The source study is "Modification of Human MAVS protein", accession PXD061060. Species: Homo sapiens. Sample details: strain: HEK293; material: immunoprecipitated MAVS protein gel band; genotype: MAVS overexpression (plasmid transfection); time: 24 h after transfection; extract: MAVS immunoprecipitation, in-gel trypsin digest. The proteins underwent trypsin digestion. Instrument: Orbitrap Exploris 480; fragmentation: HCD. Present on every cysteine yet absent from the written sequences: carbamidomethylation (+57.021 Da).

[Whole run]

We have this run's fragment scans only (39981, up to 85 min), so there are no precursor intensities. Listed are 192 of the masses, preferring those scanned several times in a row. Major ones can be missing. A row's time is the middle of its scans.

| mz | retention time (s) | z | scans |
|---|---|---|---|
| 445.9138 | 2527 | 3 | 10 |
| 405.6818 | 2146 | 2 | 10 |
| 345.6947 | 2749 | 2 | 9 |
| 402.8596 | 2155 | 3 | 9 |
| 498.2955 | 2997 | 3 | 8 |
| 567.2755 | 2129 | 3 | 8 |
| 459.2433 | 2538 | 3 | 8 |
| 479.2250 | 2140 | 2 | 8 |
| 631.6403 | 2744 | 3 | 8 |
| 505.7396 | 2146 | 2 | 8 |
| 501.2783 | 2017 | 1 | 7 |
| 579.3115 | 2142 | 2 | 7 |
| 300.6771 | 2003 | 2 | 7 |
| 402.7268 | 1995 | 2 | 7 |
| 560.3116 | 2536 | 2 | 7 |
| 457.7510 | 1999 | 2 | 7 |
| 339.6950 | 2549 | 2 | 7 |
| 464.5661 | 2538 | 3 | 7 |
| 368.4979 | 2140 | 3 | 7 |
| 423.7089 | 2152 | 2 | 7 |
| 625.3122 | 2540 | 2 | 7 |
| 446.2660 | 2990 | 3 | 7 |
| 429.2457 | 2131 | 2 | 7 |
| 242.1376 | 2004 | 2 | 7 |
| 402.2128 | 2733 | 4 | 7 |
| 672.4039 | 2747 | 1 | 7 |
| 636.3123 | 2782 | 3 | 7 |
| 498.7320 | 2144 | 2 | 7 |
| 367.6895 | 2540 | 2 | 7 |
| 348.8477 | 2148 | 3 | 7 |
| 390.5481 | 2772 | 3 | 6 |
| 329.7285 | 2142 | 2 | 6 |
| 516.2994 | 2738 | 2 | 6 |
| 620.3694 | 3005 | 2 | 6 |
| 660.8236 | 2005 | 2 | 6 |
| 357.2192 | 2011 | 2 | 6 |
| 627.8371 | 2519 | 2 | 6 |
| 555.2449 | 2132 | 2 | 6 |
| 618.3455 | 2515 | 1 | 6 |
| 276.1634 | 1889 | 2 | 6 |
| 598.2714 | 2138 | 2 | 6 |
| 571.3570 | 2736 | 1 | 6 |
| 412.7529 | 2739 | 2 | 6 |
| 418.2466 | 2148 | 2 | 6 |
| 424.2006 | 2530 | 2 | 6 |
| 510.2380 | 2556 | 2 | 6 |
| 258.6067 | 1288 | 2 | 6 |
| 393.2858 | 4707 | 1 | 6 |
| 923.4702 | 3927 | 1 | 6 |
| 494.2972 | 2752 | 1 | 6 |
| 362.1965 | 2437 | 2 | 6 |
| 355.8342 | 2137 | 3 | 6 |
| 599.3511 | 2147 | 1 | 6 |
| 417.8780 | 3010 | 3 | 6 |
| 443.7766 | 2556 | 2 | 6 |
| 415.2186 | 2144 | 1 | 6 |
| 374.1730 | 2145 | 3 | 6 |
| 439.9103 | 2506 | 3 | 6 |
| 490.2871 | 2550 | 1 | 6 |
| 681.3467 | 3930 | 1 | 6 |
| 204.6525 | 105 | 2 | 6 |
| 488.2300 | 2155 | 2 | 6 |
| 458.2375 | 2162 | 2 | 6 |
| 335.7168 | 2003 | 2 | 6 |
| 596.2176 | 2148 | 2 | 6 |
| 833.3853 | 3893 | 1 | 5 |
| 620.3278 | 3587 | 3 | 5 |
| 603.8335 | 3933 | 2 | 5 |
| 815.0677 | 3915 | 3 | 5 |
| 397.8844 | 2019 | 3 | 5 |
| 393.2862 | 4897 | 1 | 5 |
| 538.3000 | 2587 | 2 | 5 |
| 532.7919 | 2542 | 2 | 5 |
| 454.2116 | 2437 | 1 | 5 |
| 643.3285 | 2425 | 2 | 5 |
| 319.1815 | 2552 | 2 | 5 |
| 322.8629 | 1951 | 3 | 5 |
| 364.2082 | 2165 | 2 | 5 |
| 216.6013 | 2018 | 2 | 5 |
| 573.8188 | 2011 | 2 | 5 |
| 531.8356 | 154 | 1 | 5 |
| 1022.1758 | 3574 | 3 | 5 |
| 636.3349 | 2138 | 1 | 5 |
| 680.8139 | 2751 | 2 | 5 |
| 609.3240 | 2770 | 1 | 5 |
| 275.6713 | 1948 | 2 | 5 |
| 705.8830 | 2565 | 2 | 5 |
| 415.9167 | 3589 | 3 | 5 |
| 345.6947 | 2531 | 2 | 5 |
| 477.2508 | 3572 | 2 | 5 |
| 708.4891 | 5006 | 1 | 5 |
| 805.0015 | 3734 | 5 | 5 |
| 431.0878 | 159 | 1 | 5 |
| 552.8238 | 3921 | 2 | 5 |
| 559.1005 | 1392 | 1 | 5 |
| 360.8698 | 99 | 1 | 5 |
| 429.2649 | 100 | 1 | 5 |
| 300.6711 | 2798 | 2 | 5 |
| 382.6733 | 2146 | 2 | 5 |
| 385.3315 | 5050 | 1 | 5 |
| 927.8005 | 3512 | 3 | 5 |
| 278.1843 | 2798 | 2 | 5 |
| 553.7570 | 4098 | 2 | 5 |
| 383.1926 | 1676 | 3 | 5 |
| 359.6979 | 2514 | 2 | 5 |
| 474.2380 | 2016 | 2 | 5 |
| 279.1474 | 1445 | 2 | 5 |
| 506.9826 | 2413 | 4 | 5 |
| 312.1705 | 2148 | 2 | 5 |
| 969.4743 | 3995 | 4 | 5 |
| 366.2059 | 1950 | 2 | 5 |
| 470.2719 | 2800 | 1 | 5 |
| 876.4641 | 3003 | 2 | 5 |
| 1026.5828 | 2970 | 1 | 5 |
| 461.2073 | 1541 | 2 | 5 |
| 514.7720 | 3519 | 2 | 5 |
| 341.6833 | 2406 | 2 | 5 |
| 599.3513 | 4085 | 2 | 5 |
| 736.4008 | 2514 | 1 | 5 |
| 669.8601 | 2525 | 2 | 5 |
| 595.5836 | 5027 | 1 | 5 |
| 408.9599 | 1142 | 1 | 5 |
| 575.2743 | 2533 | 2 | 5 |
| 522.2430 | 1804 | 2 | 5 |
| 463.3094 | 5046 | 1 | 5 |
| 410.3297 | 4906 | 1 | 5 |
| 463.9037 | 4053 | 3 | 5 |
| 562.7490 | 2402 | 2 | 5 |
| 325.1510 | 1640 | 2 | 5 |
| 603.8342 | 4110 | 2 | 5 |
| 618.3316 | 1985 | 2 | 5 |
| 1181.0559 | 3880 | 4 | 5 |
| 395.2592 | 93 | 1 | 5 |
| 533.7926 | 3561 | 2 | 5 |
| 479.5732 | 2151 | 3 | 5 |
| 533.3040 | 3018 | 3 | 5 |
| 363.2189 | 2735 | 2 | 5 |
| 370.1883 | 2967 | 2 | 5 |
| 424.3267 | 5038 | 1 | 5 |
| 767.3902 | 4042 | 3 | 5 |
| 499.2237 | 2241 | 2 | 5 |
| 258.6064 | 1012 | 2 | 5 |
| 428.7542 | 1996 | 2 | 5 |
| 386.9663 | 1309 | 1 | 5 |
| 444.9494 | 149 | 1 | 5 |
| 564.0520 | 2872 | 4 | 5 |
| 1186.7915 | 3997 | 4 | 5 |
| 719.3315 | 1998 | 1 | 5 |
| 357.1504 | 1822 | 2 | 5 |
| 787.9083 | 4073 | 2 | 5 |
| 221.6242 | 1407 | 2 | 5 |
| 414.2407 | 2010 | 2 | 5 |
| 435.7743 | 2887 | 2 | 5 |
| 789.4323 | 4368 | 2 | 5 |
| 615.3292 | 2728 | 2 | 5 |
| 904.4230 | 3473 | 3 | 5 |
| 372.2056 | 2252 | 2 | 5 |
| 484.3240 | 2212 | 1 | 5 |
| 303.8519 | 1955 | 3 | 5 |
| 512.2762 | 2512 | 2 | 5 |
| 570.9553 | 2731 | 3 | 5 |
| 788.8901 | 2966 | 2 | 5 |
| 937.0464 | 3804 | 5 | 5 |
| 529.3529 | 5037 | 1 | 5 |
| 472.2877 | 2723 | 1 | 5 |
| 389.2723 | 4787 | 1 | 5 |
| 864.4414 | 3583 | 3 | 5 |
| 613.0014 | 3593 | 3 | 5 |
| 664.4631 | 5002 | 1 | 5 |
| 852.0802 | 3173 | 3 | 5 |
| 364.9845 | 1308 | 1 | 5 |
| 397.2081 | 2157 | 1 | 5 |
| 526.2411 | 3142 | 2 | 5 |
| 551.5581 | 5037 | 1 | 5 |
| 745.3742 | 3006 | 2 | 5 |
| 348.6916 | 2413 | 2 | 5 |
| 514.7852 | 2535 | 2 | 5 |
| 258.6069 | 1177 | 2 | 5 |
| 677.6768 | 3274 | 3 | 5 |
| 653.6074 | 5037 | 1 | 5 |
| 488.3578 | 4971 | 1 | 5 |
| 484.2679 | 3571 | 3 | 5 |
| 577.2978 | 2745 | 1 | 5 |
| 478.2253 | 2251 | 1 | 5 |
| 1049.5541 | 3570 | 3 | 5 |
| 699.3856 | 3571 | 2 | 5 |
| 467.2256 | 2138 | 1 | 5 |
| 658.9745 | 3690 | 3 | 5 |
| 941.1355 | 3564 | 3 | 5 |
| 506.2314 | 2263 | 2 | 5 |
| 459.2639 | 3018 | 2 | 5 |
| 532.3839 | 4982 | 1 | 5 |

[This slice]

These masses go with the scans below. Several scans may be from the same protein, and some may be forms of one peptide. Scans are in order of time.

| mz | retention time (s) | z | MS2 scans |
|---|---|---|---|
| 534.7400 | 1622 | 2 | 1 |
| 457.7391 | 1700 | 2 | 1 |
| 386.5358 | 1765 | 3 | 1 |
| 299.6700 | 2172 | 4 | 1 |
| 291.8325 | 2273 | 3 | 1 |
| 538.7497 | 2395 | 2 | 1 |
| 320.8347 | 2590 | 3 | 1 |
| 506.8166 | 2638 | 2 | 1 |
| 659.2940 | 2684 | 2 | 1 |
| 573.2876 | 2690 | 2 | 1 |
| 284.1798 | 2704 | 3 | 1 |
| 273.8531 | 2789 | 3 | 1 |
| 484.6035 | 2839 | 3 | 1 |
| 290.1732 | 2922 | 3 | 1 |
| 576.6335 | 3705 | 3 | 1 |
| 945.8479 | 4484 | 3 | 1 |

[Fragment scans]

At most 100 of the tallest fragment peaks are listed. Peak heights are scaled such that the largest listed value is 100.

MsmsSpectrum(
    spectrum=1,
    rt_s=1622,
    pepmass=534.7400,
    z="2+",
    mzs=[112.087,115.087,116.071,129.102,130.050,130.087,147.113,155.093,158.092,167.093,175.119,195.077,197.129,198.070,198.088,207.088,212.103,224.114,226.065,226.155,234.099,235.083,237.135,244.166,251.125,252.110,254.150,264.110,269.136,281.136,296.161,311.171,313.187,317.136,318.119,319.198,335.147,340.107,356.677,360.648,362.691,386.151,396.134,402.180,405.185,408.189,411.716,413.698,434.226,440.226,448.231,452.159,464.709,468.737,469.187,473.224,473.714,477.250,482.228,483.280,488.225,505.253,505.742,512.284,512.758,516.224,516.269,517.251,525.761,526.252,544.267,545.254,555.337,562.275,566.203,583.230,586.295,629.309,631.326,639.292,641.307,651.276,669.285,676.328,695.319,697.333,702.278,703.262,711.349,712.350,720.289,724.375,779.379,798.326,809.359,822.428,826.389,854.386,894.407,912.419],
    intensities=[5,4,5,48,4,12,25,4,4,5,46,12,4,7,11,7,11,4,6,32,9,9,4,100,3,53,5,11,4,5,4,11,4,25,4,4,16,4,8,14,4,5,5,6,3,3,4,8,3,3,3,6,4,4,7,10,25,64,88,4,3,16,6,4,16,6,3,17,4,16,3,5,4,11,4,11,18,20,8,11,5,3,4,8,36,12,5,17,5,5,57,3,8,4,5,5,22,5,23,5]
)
Fragment ions: no ion series assigned
Candidate peptides: none found

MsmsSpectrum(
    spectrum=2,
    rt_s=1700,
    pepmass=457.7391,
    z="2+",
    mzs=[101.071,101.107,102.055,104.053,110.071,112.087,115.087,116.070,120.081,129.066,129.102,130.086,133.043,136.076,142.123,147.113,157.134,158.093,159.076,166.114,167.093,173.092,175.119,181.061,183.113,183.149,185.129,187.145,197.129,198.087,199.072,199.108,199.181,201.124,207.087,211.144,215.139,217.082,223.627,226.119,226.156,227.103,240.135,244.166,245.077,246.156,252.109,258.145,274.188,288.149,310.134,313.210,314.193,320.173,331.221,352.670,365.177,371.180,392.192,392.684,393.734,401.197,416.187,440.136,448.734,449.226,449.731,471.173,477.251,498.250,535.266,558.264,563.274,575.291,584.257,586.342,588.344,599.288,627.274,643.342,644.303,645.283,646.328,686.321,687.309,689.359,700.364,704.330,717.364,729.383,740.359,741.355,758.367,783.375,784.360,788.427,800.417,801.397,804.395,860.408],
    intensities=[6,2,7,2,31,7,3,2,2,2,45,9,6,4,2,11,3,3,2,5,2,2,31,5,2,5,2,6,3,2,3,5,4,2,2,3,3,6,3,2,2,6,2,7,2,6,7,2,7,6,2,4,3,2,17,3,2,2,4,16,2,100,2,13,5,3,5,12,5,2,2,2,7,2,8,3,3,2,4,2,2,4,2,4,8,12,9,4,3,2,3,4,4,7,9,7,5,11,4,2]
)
Fragment ions:
y1: 175.119
y2: 331.221
y4: 575.291
y4^2: 288.149
y5: 704.330
y5^2: 352.670
y6^2: 401.197
b2: 211.144
b5: 584.257
b6: 740.359
y1-NH3: 158.093
y2-H2O: 313.210
y2-NH3: 314.193
y4-NH3: 558.264
y5-H2O: 686.321
y5-NH3: 687.309
y6-H2O: 783.375
y6-NH3: 784.360
y6-H2O^2: 392.192
y6-NH3^2: 392.684
a2: 183.149
precursor-H2O^2: 448.734
precursor-NH3^2: 449.226
int PEED: 471.173
int PEEDR: 627.274
Imm-E: 102.055
Imm-R-NH3: 112.087
Candidate peptides:
- IPEEDRR - confident
Source protein: Heat shock 70 kDa protein 6 (HSPA6, P17066)

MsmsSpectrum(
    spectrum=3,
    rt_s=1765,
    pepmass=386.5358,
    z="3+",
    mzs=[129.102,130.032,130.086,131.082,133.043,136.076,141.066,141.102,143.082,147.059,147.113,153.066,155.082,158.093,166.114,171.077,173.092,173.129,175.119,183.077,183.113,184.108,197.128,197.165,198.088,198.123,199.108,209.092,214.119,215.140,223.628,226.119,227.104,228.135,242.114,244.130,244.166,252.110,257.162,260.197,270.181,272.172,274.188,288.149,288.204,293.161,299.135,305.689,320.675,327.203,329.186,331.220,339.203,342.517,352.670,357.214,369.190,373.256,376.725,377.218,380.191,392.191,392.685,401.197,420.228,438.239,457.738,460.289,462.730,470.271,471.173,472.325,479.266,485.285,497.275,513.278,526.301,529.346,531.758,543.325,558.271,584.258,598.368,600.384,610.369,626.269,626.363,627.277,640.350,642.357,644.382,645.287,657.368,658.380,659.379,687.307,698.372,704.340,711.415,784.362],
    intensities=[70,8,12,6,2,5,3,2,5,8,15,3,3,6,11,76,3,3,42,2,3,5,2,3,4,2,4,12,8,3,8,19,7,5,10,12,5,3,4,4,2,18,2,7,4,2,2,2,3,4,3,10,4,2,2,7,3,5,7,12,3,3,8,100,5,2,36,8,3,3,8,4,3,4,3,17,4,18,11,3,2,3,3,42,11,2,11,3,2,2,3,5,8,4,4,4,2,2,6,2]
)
Relative to scan 2, the neutral mass is about 243.12 Da heavier. Shared peaks include scan 2's y1, y2, y4^2, y5, y5^2 and y6^2.
Fragment ions:
y1: 175.119
y2: 331.220
y2^2: 166.114
y3^2: 223.628
y4^2: 288.149
y5: 704.340
y5^2: 352.670
y6^2: 401.197
y7^2: 457.738
b2: 244.130
b3: 357.214
y1-NH3: 158.093
y5-NH3: 687.307
y6-NH3: 784.362
y6-H2O^2: 392.191
y6-NH3^2: 392.685
y8-NH3^2: 513.278
b2-H2O: 226.119
b2-NH3: 227.104
b3-H2O: 339.203
int PEED: 471.173
int PEEDR: 627.277
Candidate peptides:
- DKIPEEDRR - confident
Source protein: Heat shock 70 kDa protein 6 (HSPA6, P17066)

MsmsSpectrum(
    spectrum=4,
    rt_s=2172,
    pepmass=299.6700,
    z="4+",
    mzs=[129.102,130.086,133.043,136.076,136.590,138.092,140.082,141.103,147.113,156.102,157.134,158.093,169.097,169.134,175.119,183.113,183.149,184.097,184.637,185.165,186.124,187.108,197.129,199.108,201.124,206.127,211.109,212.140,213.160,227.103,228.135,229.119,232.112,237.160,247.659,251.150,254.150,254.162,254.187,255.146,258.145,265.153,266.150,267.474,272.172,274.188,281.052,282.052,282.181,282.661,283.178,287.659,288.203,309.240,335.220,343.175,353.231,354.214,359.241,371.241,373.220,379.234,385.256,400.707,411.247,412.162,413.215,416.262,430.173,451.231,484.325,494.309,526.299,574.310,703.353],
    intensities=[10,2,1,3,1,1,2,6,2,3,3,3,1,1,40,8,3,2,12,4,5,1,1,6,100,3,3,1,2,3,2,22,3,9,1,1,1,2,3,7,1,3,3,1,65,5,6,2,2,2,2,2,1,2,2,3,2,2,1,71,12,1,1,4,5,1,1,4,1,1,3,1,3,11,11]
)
Fragment ions:
y1: 175.119
y2: 274.188
y3: 411.247
y3^2: 206.127
y4: 574.310
y4^2: 287.659
y5: 703.353
y6^2: 400.707
y6^3: 267.474
b2: 186.124
b3: 283.178
y1-NH3: 158.093
y5-H2O^2: 343.175
b2-NH3: 169.097
b3-NH3: 266.150
b4-NH3: 379.234
Imm-Y: 136.076
Candidate peptides:
- GKPLPEYHVR - confident
Source protein: DNA-dependent protein kinase catalytic subunit (PRKDC, P78527)

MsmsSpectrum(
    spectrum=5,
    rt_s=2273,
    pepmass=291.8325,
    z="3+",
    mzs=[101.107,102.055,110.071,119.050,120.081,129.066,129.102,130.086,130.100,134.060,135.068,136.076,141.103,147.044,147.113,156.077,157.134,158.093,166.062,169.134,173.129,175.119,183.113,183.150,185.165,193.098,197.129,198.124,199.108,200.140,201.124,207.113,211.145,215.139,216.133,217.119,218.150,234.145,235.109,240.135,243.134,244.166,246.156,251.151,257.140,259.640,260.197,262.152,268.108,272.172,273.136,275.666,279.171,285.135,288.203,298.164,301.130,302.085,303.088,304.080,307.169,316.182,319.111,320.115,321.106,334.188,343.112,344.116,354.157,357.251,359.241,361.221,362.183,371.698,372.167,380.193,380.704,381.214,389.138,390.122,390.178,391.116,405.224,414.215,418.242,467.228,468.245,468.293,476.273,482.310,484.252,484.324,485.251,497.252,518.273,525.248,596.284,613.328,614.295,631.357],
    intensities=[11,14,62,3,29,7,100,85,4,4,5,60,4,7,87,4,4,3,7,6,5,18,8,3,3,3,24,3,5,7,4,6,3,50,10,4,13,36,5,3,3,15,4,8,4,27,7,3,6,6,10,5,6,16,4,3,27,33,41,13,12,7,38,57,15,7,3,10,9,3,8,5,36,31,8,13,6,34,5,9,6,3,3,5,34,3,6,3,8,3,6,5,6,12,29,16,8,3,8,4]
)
Fragment ions:
y1: 147.113
y2: 218.150
y3: 381.214
y4: 518.273
y4^2: 259.640
y5: 631.357
y5^2: 316.182
y6^2: 380.704
b2: 243.134
y1-H2O: 129.102
y1-NH3: 130.086
y2-H2O: 200.140
y2-NH3: 201.124
y6-H2O^2: 371.698
a2: 215.139
int EIH-H2O: 362.183
int HYA: 372.167
int EIH: 380.193
int IHY: 414.215
int IHYA: 485.251
Imm-K: 101.107
Imm-E: 102.055
Imm-H: 110.071
Imm-Y: 136.076
Candidate peptides:
- IEIHYAK - confident
Source protein: Condensin complex subunit 2 (NCAPH, Q15003)

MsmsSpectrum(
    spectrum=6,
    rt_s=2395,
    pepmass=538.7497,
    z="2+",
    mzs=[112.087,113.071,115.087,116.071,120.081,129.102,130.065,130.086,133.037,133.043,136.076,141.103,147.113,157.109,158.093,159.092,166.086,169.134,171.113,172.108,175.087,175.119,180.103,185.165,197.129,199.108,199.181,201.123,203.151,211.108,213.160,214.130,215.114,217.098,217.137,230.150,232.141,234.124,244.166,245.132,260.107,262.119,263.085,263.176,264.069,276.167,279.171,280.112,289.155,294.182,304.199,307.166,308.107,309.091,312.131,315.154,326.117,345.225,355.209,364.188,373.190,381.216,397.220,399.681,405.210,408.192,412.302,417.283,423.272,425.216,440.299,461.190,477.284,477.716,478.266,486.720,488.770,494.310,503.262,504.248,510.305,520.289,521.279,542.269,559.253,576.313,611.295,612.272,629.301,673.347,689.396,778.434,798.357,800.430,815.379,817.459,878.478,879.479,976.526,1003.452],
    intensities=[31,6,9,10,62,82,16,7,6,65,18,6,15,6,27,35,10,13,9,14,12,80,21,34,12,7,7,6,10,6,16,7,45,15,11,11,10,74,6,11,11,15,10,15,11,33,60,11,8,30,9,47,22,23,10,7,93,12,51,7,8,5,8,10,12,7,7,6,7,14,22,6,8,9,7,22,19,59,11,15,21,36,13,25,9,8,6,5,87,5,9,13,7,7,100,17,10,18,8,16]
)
Fragment ions:
y1: 175.119
y2: 276.167
y3: 405.210
y4: 542.269
y5: 629.301
y5^2: 315.154
y6: 815.379
y6^2: 408.192
b2: 262.119
y1-H2O: 157.109
y1-NH3: 158.093
y5-H2O: 611.295
y5-NH3: 612.272
y6-NH3: 798.357
y6-NH3^2: 399.681
a2: 234.124
Imm-R-NH3: 112.087
Imm-F: 120.081
Imm-W: 159.092
Candidate peptides:
- NFWSHETR - confident
Source protein: DNA-dependent protein kinase catalytic subunit (PRKDC, P78527)

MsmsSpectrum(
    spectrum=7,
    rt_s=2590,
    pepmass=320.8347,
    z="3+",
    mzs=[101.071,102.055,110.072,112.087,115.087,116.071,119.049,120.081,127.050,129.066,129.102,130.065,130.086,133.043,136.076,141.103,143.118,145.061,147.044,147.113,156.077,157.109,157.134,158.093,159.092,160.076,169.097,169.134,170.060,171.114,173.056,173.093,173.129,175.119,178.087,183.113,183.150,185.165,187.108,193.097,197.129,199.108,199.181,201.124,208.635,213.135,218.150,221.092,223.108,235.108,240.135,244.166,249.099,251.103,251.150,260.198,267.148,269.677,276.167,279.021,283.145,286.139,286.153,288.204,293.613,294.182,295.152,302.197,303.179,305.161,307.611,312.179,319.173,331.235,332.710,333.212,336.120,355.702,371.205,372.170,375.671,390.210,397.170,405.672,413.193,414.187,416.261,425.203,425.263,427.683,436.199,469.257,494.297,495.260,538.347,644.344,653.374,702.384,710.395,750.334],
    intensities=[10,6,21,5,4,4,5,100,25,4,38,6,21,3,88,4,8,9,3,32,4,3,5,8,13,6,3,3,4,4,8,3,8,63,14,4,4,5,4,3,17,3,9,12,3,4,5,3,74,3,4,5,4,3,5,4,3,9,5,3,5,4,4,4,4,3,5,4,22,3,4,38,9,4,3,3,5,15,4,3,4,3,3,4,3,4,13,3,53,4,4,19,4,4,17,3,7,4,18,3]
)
Fragment ions:
y1: 175.119
y2: 312.179
y3: 425.263
y3^2: 213.135
y4: 538.347
y4^2: 269.677
y5: 653.374
y6: 710.395
y6^2: 355.702
b2: 251.103
y1-H2O: 157.109
y1-NH3: 158.093
y2-NH3: 295.152
a2: 223.108
int GDI: 286.139
int YGD: 336.120
Imm-H: 110.072
Imm-R-NH3: 112.087
Imm-Y: 136.076
Candidate peptides:
- SYGDILHR - confident
Source protein: Integrator complex subunit 10 (INTS10, Q9NVR2)

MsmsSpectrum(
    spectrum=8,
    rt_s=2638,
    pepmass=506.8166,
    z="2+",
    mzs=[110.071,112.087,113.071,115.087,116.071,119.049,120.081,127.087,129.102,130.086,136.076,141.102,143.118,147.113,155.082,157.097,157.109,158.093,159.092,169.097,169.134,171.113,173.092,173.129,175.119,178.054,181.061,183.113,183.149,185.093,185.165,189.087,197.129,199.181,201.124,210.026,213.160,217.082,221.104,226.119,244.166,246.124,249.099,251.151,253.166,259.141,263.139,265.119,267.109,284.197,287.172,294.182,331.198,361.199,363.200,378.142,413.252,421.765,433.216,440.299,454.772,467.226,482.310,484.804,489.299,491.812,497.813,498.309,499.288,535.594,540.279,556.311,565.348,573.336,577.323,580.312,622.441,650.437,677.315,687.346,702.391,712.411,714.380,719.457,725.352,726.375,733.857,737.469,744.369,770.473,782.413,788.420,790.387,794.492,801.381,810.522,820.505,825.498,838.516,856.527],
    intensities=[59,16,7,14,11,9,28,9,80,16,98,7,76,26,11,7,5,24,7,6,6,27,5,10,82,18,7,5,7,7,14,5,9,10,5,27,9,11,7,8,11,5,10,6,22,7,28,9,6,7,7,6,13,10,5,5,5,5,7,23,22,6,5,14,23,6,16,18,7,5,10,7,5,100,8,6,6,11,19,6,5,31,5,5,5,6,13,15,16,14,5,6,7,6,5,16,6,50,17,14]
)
Fragment ions:
y1: 175.119
y3: 363.200
y5: 573.336
y5^2: 287.172
y7^2: 421.765
b2: 171.113
b3: 284.197
b4: 440.299
b6: 650.437
b7: 737.469
b8: 838.516
y1-H2O: 157.109
y1-NH3: 158.093
y2-NH3: 259.141
y5-NH3: 556.311
y6-NH3: 712.411
y7-NH3: 825.498
y7-NH3^2: 413.252
b7-H2O: 719.457
b8-H2O: 820.505
a2: 143.118
a6: 622.441
a8: 810.522
precursor-H2O^2: 497.813
precursor-NH3^2: 498.309
Imm-R-NH3: 112.087
Candidate peptides:
- GILRPLSTR - confident
Source protein: Nucleolar complex protein 2 homolog (NOC2L, Q9Y3T9)

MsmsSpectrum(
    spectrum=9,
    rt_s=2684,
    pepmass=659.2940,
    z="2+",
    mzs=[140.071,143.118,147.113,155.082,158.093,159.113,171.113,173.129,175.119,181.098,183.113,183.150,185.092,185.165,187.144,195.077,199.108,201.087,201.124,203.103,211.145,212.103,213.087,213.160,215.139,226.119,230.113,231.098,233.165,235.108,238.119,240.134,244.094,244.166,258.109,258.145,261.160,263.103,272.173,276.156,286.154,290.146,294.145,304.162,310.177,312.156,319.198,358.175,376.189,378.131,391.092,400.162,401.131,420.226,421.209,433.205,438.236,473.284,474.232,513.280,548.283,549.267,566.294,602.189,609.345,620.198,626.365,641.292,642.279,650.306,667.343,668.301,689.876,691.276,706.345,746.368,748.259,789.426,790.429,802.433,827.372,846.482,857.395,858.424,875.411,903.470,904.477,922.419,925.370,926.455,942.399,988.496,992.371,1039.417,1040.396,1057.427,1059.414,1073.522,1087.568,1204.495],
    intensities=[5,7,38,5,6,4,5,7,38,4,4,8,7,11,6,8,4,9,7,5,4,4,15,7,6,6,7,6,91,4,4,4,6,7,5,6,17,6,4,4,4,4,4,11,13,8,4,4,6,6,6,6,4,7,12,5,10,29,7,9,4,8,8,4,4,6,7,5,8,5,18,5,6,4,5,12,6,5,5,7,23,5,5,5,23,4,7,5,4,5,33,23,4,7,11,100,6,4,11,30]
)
Fragment ions:
y1: 147.113
y2: 310.177
y3: 438.236
y4: 566.294
y5: 667.343
y6: 827.372
y7: 942.399
y8: 1057.427
y9: 1204.495
b2: 261.160
b3: 376.189
y3-H2O: 420.226
y3-NH3: 421.209
y4-H2O: 548.283
y4-NH3: 549.267
y7-NH3: 925.370
y8-H2O: 1039.417
y8-NH3: 1040.396
b3-H2O: 358.175
a2: 233.165
int TQ-H2O: 212.103
int TQ: 230.113
int FD-CO: 235.108
int FD: 263.103
int FDD: 378.131
int DDC: 391.092
Candidate peptides:
- LFDDCTQQYK - confident
Source protein: Serine/threonine-protein phosphatase 2A 56 kDa regulatory subunit delta isoform (PPP2R5D, Q14738)

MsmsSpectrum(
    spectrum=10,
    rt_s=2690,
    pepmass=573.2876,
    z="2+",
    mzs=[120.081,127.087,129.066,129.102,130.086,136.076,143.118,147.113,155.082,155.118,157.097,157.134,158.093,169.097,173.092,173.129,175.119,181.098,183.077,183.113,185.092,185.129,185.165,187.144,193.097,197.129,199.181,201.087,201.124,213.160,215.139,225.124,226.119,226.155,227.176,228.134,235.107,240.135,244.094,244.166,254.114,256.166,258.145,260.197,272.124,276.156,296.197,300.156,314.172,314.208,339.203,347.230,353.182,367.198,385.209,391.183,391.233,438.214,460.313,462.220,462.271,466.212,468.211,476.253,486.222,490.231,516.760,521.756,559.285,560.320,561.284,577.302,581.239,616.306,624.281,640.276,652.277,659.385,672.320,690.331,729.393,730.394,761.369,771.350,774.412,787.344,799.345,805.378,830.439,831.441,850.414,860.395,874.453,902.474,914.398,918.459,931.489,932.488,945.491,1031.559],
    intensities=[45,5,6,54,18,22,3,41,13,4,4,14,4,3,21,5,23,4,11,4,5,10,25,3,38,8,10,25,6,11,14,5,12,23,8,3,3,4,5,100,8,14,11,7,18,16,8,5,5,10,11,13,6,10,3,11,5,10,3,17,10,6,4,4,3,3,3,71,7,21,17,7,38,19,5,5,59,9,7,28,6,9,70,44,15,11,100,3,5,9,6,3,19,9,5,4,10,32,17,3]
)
Fragment ions:
y1: 147.113
y2: 276.156
y3: 391.183
y4: 462.220
y5: 561.284
y6: 690.331
y7: 761.369
y8: 874.453
y9: 945.491
b2: 201.087
b3: 272.124
b4: 385.209
y1-H2O: 129.102
y1-NH3: 130.086
y2-H2O: 258.145
y6-H2O: 672.320
b2-H2O: 183.077
b3-H2O: 254.114
b4-H2O: 367.198
a2: 173.092
int AAL: 256.166
int AEV: 300.156
int LAE: 314.172
Candidate peptides:
- EAALAEVADEK - confident
Source protein: Condensin complex subunit 2 (NCAPH, Q15003)

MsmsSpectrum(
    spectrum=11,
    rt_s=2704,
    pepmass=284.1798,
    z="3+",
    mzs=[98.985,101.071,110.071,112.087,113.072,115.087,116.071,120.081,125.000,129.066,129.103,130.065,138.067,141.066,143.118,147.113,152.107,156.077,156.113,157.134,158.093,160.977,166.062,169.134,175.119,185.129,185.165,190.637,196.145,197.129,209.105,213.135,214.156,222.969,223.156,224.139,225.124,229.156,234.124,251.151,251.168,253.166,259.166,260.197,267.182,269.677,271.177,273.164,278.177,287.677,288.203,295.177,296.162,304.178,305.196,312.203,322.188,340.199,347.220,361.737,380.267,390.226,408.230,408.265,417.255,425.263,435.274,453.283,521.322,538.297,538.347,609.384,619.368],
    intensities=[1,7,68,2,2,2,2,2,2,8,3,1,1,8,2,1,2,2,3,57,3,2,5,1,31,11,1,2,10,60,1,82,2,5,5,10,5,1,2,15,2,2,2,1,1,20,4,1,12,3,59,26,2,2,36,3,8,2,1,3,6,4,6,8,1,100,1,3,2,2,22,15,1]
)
Fragment ions:
y1: 175.119
y2: 288.203
y3: 425.263
y3^2: 213.135
y4: 538.347
y4^2: 269.677
y5: 609.384
y5^2: 305.196
y6^2: 361.737
y1-NH3: 158.093
y2-NH3: 271.177
y4-NH3: 521.322
b2-H2O: 224.139
b2-NH3: 225.124
b3-H2O: 295.177
b3-NH3: 296.162
b4-H2O: 408.265
b5-H2O^2: 273.164
a1: 101.071
a2: 214.156
precursor-H2O^3: 278.177
int LA-CO: 157.134
int LA: 185.129
int IH-CO: 223.156
int IH: 251.151
int AIH: 322.188
int LAIH: 435.274
Imm-H: 110.071
Imm-R-NH3: 112.087
Candidate peptides:
- QLAIHLR - confident
Source protein: Nucleolar complex protein 2 homolog (NOC2L, Q9Y3T9)

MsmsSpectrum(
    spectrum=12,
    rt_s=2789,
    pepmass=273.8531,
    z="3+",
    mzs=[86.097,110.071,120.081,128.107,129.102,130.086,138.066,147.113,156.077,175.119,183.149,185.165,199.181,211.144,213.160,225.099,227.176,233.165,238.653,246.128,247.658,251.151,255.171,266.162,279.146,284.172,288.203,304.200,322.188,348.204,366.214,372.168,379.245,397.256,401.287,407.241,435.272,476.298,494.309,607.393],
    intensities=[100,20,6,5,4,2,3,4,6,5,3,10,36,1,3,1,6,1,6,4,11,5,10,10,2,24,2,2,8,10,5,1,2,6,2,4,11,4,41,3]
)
Fragment ions:
y1: 147.113
y2: 284.172
y3: 397.256
y4: 494.309
y4^2: 247.658
y5: 607.393
y5^2: 304.200
b2: 213.160
y1-H2O: 129.102
y1-NH3: 130.086
y2-H2O: 266.162
y3-H2O: 379.245
y4-H2O: 476.298
a2: 185.165
int LP-CO: 183.149
int LL-CO: 199.181
int LP: 211.144
int LL: 227.176
int LH: 251.151
int PLH: 348.204
Imm-L/I: 86.097
Imm-H: 110.071
Candidate peptides:
- VLLPLHK - confident
Source protein: Serine/threonine-protein phosphatase 2A 56 kDa regulatory subunit delta isoform (PPP2R5D, Q14738) (or a close relative)

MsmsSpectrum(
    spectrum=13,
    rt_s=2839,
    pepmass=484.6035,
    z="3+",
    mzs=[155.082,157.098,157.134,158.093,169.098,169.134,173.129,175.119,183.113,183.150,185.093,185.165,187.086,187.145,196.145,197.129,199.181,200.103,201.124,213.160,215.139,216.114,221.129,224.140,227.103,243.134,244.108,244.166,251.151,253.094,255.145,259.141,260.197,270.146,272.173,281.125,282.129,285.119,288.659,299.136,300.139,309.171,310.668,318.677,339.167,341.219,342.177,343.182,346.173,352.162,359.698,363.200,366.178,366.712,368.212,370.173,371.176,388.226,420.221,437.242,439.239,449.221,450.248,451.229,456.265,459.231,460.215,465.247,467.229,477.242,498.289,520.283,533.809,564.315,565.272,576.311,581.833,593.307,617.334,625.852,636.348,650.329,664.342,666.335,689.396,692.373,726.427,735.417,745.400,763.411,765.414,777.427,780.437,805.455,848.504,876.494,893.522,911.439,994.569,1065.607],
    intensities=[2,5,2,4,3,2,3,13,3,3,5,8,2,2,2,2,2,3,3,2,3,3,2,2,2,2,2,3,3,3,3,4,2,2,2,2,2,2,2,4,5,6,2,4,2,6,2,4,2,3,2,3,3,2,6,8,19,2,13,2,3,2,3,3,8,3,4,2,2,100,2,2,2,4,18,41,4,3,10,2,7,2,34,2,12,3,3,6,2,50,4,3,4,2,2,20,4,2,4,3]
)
Fragment ions:
y1: 175.119
y3: 363.200
y4: 420.221
y5: 477.242
y6: 576.311
y6^2: 288.659
y7: 689.396
b2: 200.103
b4: 450.248
b5: 565.272
b6: 664.342
b7: 763.411
b8: 876.494
y1-NH3: 158.093
y2-NH3: 259.141
y3-NH3: 346.173
y5-H2O: 459.231
y5-NH3: 460.215
b7-H2O: 745.400
a6: 636.348
a7: 735.417
a8: 848.504
int VG: 157.098
int VL-CO: 185.165
int VL: 213.160
int IH: 251.151
int HD: 253.094
int HDV: 352.162
int IHD: 366.178
int HDVV: 451.229
int IHDV: 465.247
Candidate peptides:
- AQIHDVVLVGGSTR - confident
Source protein: Heat shock 70 kDa protein 6 (HSPA6, P17066)

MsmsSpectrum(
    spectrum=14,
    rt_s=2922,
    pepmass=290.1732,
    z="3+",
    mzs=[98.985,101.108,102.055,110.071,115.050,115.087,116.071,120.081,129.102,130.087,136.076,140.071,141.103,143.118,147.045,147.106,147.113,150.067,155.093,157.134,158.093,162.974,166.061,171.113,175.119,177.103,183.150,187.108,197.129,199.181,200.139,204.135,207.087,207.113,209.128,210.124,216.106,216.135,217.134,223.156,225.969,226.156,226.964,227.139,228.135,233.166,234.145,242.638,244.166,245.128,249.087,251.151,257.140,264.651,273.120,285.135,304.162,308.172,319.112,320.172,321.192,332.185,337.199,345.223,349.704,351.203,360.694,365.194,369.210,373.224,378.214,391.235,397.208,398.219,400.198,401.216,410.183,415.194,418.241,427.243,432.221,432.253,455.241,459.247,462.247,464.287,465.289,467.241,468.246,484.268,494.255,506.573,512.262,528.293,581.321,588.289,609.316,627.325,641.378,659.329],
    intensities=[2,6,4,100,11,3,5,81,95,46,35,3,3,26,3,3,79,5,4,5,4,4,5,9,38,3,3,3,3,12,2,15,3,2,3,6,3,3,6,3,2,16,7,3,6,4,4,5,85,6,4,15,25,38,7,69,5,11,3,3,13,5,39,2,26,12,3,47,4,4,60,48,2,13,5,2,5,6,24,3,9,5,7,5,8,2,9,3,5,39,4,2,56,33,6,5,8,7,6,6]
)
Fragment ions:
y1: 147.113
y2: 244.166
y3: 391.235
y4: 528.293
y4^2: 264.651
y5: 641.378
y5^2: 321.192
y6^2: 349.704
y7^2: 378.214
b2: 171.113
b3: 228.135
y1-H2O: 129.102
y1-NH3: 130.087
y2-H2O: 226.156
y2-NH3: 227.139
y3-H2O: 373.224
b3-H2O: 210.124
a2: 143.118
a3: 200.139
int GG: 115.050
int FP-CO: 217.134
int LH-CO: 223.156
int FP: 245.128
int LH: 251.151
int HF-CO: 257.140
int HF: 285.135
int GLH: 308.172
int GGLH: 365.194
int LHF: 398.219
int GLHF: 455.241
Imm-K: 101.108
Imm-H: 110.071
Imm-F: 120.081
Candidate peptides:
- LGGLHFPK - confident
Source protein: THO complex subunit 5 (THOC5, Q13769)

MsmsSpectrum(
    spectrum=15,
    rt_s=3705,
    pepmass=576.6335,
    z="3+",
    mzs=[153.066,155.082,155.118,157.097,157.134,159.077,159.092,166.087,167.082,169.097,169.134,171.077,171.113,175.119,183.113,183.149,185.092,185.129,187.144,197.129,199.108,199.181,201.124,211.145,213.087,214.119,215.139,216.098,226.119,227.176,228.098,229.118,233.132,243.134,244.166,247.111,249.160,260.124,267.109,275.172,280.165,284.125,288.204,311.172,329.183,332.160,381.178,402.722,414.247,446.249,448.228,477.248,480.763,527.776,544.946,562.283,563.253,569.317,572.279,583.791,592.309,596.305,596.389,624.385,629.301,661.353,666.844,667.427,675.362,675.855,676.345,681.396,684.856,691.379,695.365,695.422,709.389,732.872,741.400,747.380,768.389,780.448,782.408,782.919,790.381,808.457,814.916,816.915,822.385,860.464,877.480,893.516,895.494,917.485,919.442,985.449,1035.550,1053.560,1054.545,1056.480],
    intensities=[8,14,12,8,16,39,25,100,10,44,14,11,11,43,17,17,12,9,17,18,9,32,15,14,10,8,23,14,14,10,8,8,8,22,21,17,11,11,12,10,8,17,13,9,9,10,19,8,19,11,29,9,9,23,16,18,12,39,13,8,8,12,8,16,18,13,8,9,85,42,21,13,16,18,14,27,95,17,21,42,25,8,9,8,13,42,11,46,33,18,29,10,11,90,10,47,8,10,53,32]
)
Fragment ions: no ion series assigned
Candidate peptides: not identified

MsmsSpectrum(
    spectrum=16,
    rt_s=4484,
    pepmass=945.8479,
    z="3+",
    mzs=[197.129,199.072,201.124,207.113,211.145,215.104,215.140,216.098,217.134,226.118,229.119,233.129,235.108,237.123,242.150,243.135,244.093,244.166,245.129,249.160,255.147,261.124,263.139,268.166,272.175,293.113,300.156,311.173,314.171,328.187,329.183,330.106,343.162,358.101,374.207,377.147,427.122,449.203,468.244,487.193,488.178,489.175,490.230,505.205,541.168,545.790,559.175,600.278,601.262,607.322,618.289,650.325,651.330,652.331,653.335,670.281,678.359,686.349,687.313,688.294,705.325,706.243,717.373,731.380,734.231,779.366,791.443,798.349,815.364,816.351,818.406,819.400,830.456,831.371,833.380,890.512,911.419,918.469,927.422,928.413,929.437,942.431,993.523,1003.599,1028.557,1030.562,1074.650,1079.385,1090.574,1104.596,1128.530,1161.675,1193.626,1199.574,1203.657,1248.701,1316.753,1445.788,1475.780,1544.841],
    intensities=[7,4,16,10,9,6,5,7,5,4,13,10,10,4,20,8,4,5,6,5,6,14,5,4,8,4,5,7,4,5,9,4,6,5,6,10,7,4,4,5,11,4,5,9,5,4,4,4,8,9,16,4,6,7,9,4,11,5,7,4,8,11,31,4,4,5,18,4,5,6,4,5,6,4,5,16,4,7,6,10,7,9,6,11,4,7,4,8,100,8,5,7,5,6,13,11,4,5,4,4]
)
Fragment ions:
y5: 607.322
y6: 678.359
y7: 791.443
y8: 890.512
y9: 1003.599
y11: 1161.675
y12: 1248.701
b2: 235.108
a2: 207.113
Candidate peptides:
- AYEPQELKPFVTAISSALVIAAVFDR - fairly confident
Source protein: Tubulin-specific chaperone D (TBCD, Q9BTW9)

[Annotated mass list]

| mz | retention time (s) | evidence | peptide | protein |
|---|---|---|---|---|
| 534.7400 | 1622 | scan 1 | unknown | - |
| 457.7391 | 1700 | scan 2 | IPEEDRR | HSPA6 |
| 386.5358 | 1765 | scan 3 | DKIPEEDRR | HSPA6 |
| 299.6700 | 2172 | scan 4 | GKPLPEYHVR | PRKDC |
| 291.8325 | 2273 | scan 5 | IEIHYAK | NCAPH |
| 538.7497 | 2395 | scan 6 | NFWSHETR | PRKDC |
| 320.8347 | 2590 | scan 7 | SYGDILHR | INTS10 |
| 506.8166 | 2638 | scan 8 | GILRPLSTR | NOC2L |
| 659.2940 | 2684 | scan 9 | LFDDCTQQYK | PPP2R5D |
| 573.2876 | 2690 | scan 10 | EAALAEVADEK | NCAPH |
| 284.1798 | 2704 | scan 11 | QLAIHLR | NOC2L |
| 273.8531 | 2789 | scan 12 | VLLPLHK | PPP2R5D (or a close relative) |
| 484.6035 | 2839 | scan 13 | AQIHDVVLVGGSTR | HSPA6 |
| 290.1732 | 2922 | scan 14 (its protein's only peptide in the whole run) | LGGLHFPK | THOC5 (rests on one peptide) |
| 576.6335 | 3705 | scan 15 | unknown | - |
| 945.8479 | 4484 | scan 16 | AYEPQELKPFVTAISSALVIAAVFDR | TBCD |

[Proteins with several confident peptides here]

- Scans 2, 3 and 13: 3 peptides of Heat shock 70 kDa protein 6 (HSPA6, P17066). These scans cover residues 331-344 and 562-570 of its 643 residues.
- Scans 4 and 6: 2 peptides of DNA-dependent protein kinase catalytic subunit (PRKDC, P78527). These scans cover residues 2523-2530 and 3709-3718 of its 4128 residues.
- Scans 5 and 10: 2 peptides of Condensin complex subunit 2 (NCAPH, Q15003). These scans cover residues 631-637 and 675-685 of its 741 residues.
- Scans 8 and 11: 2 peptides of Nucleolar complex protein 2 homolog (NOC2L, Q9Y3T9). These scans cover residues 383-389 and 685-693 of its 749 residues.
- Scans 9 and 12: 2 peptides of Serine/threonine-protein phosphatase 2A 56 kDa regulatory subunit delta isoform (PPP2R5D, Q14738). These scans cover residues 326-332 and 480-489 of its 602 residues. 1 of the peptides could also come from a close relative.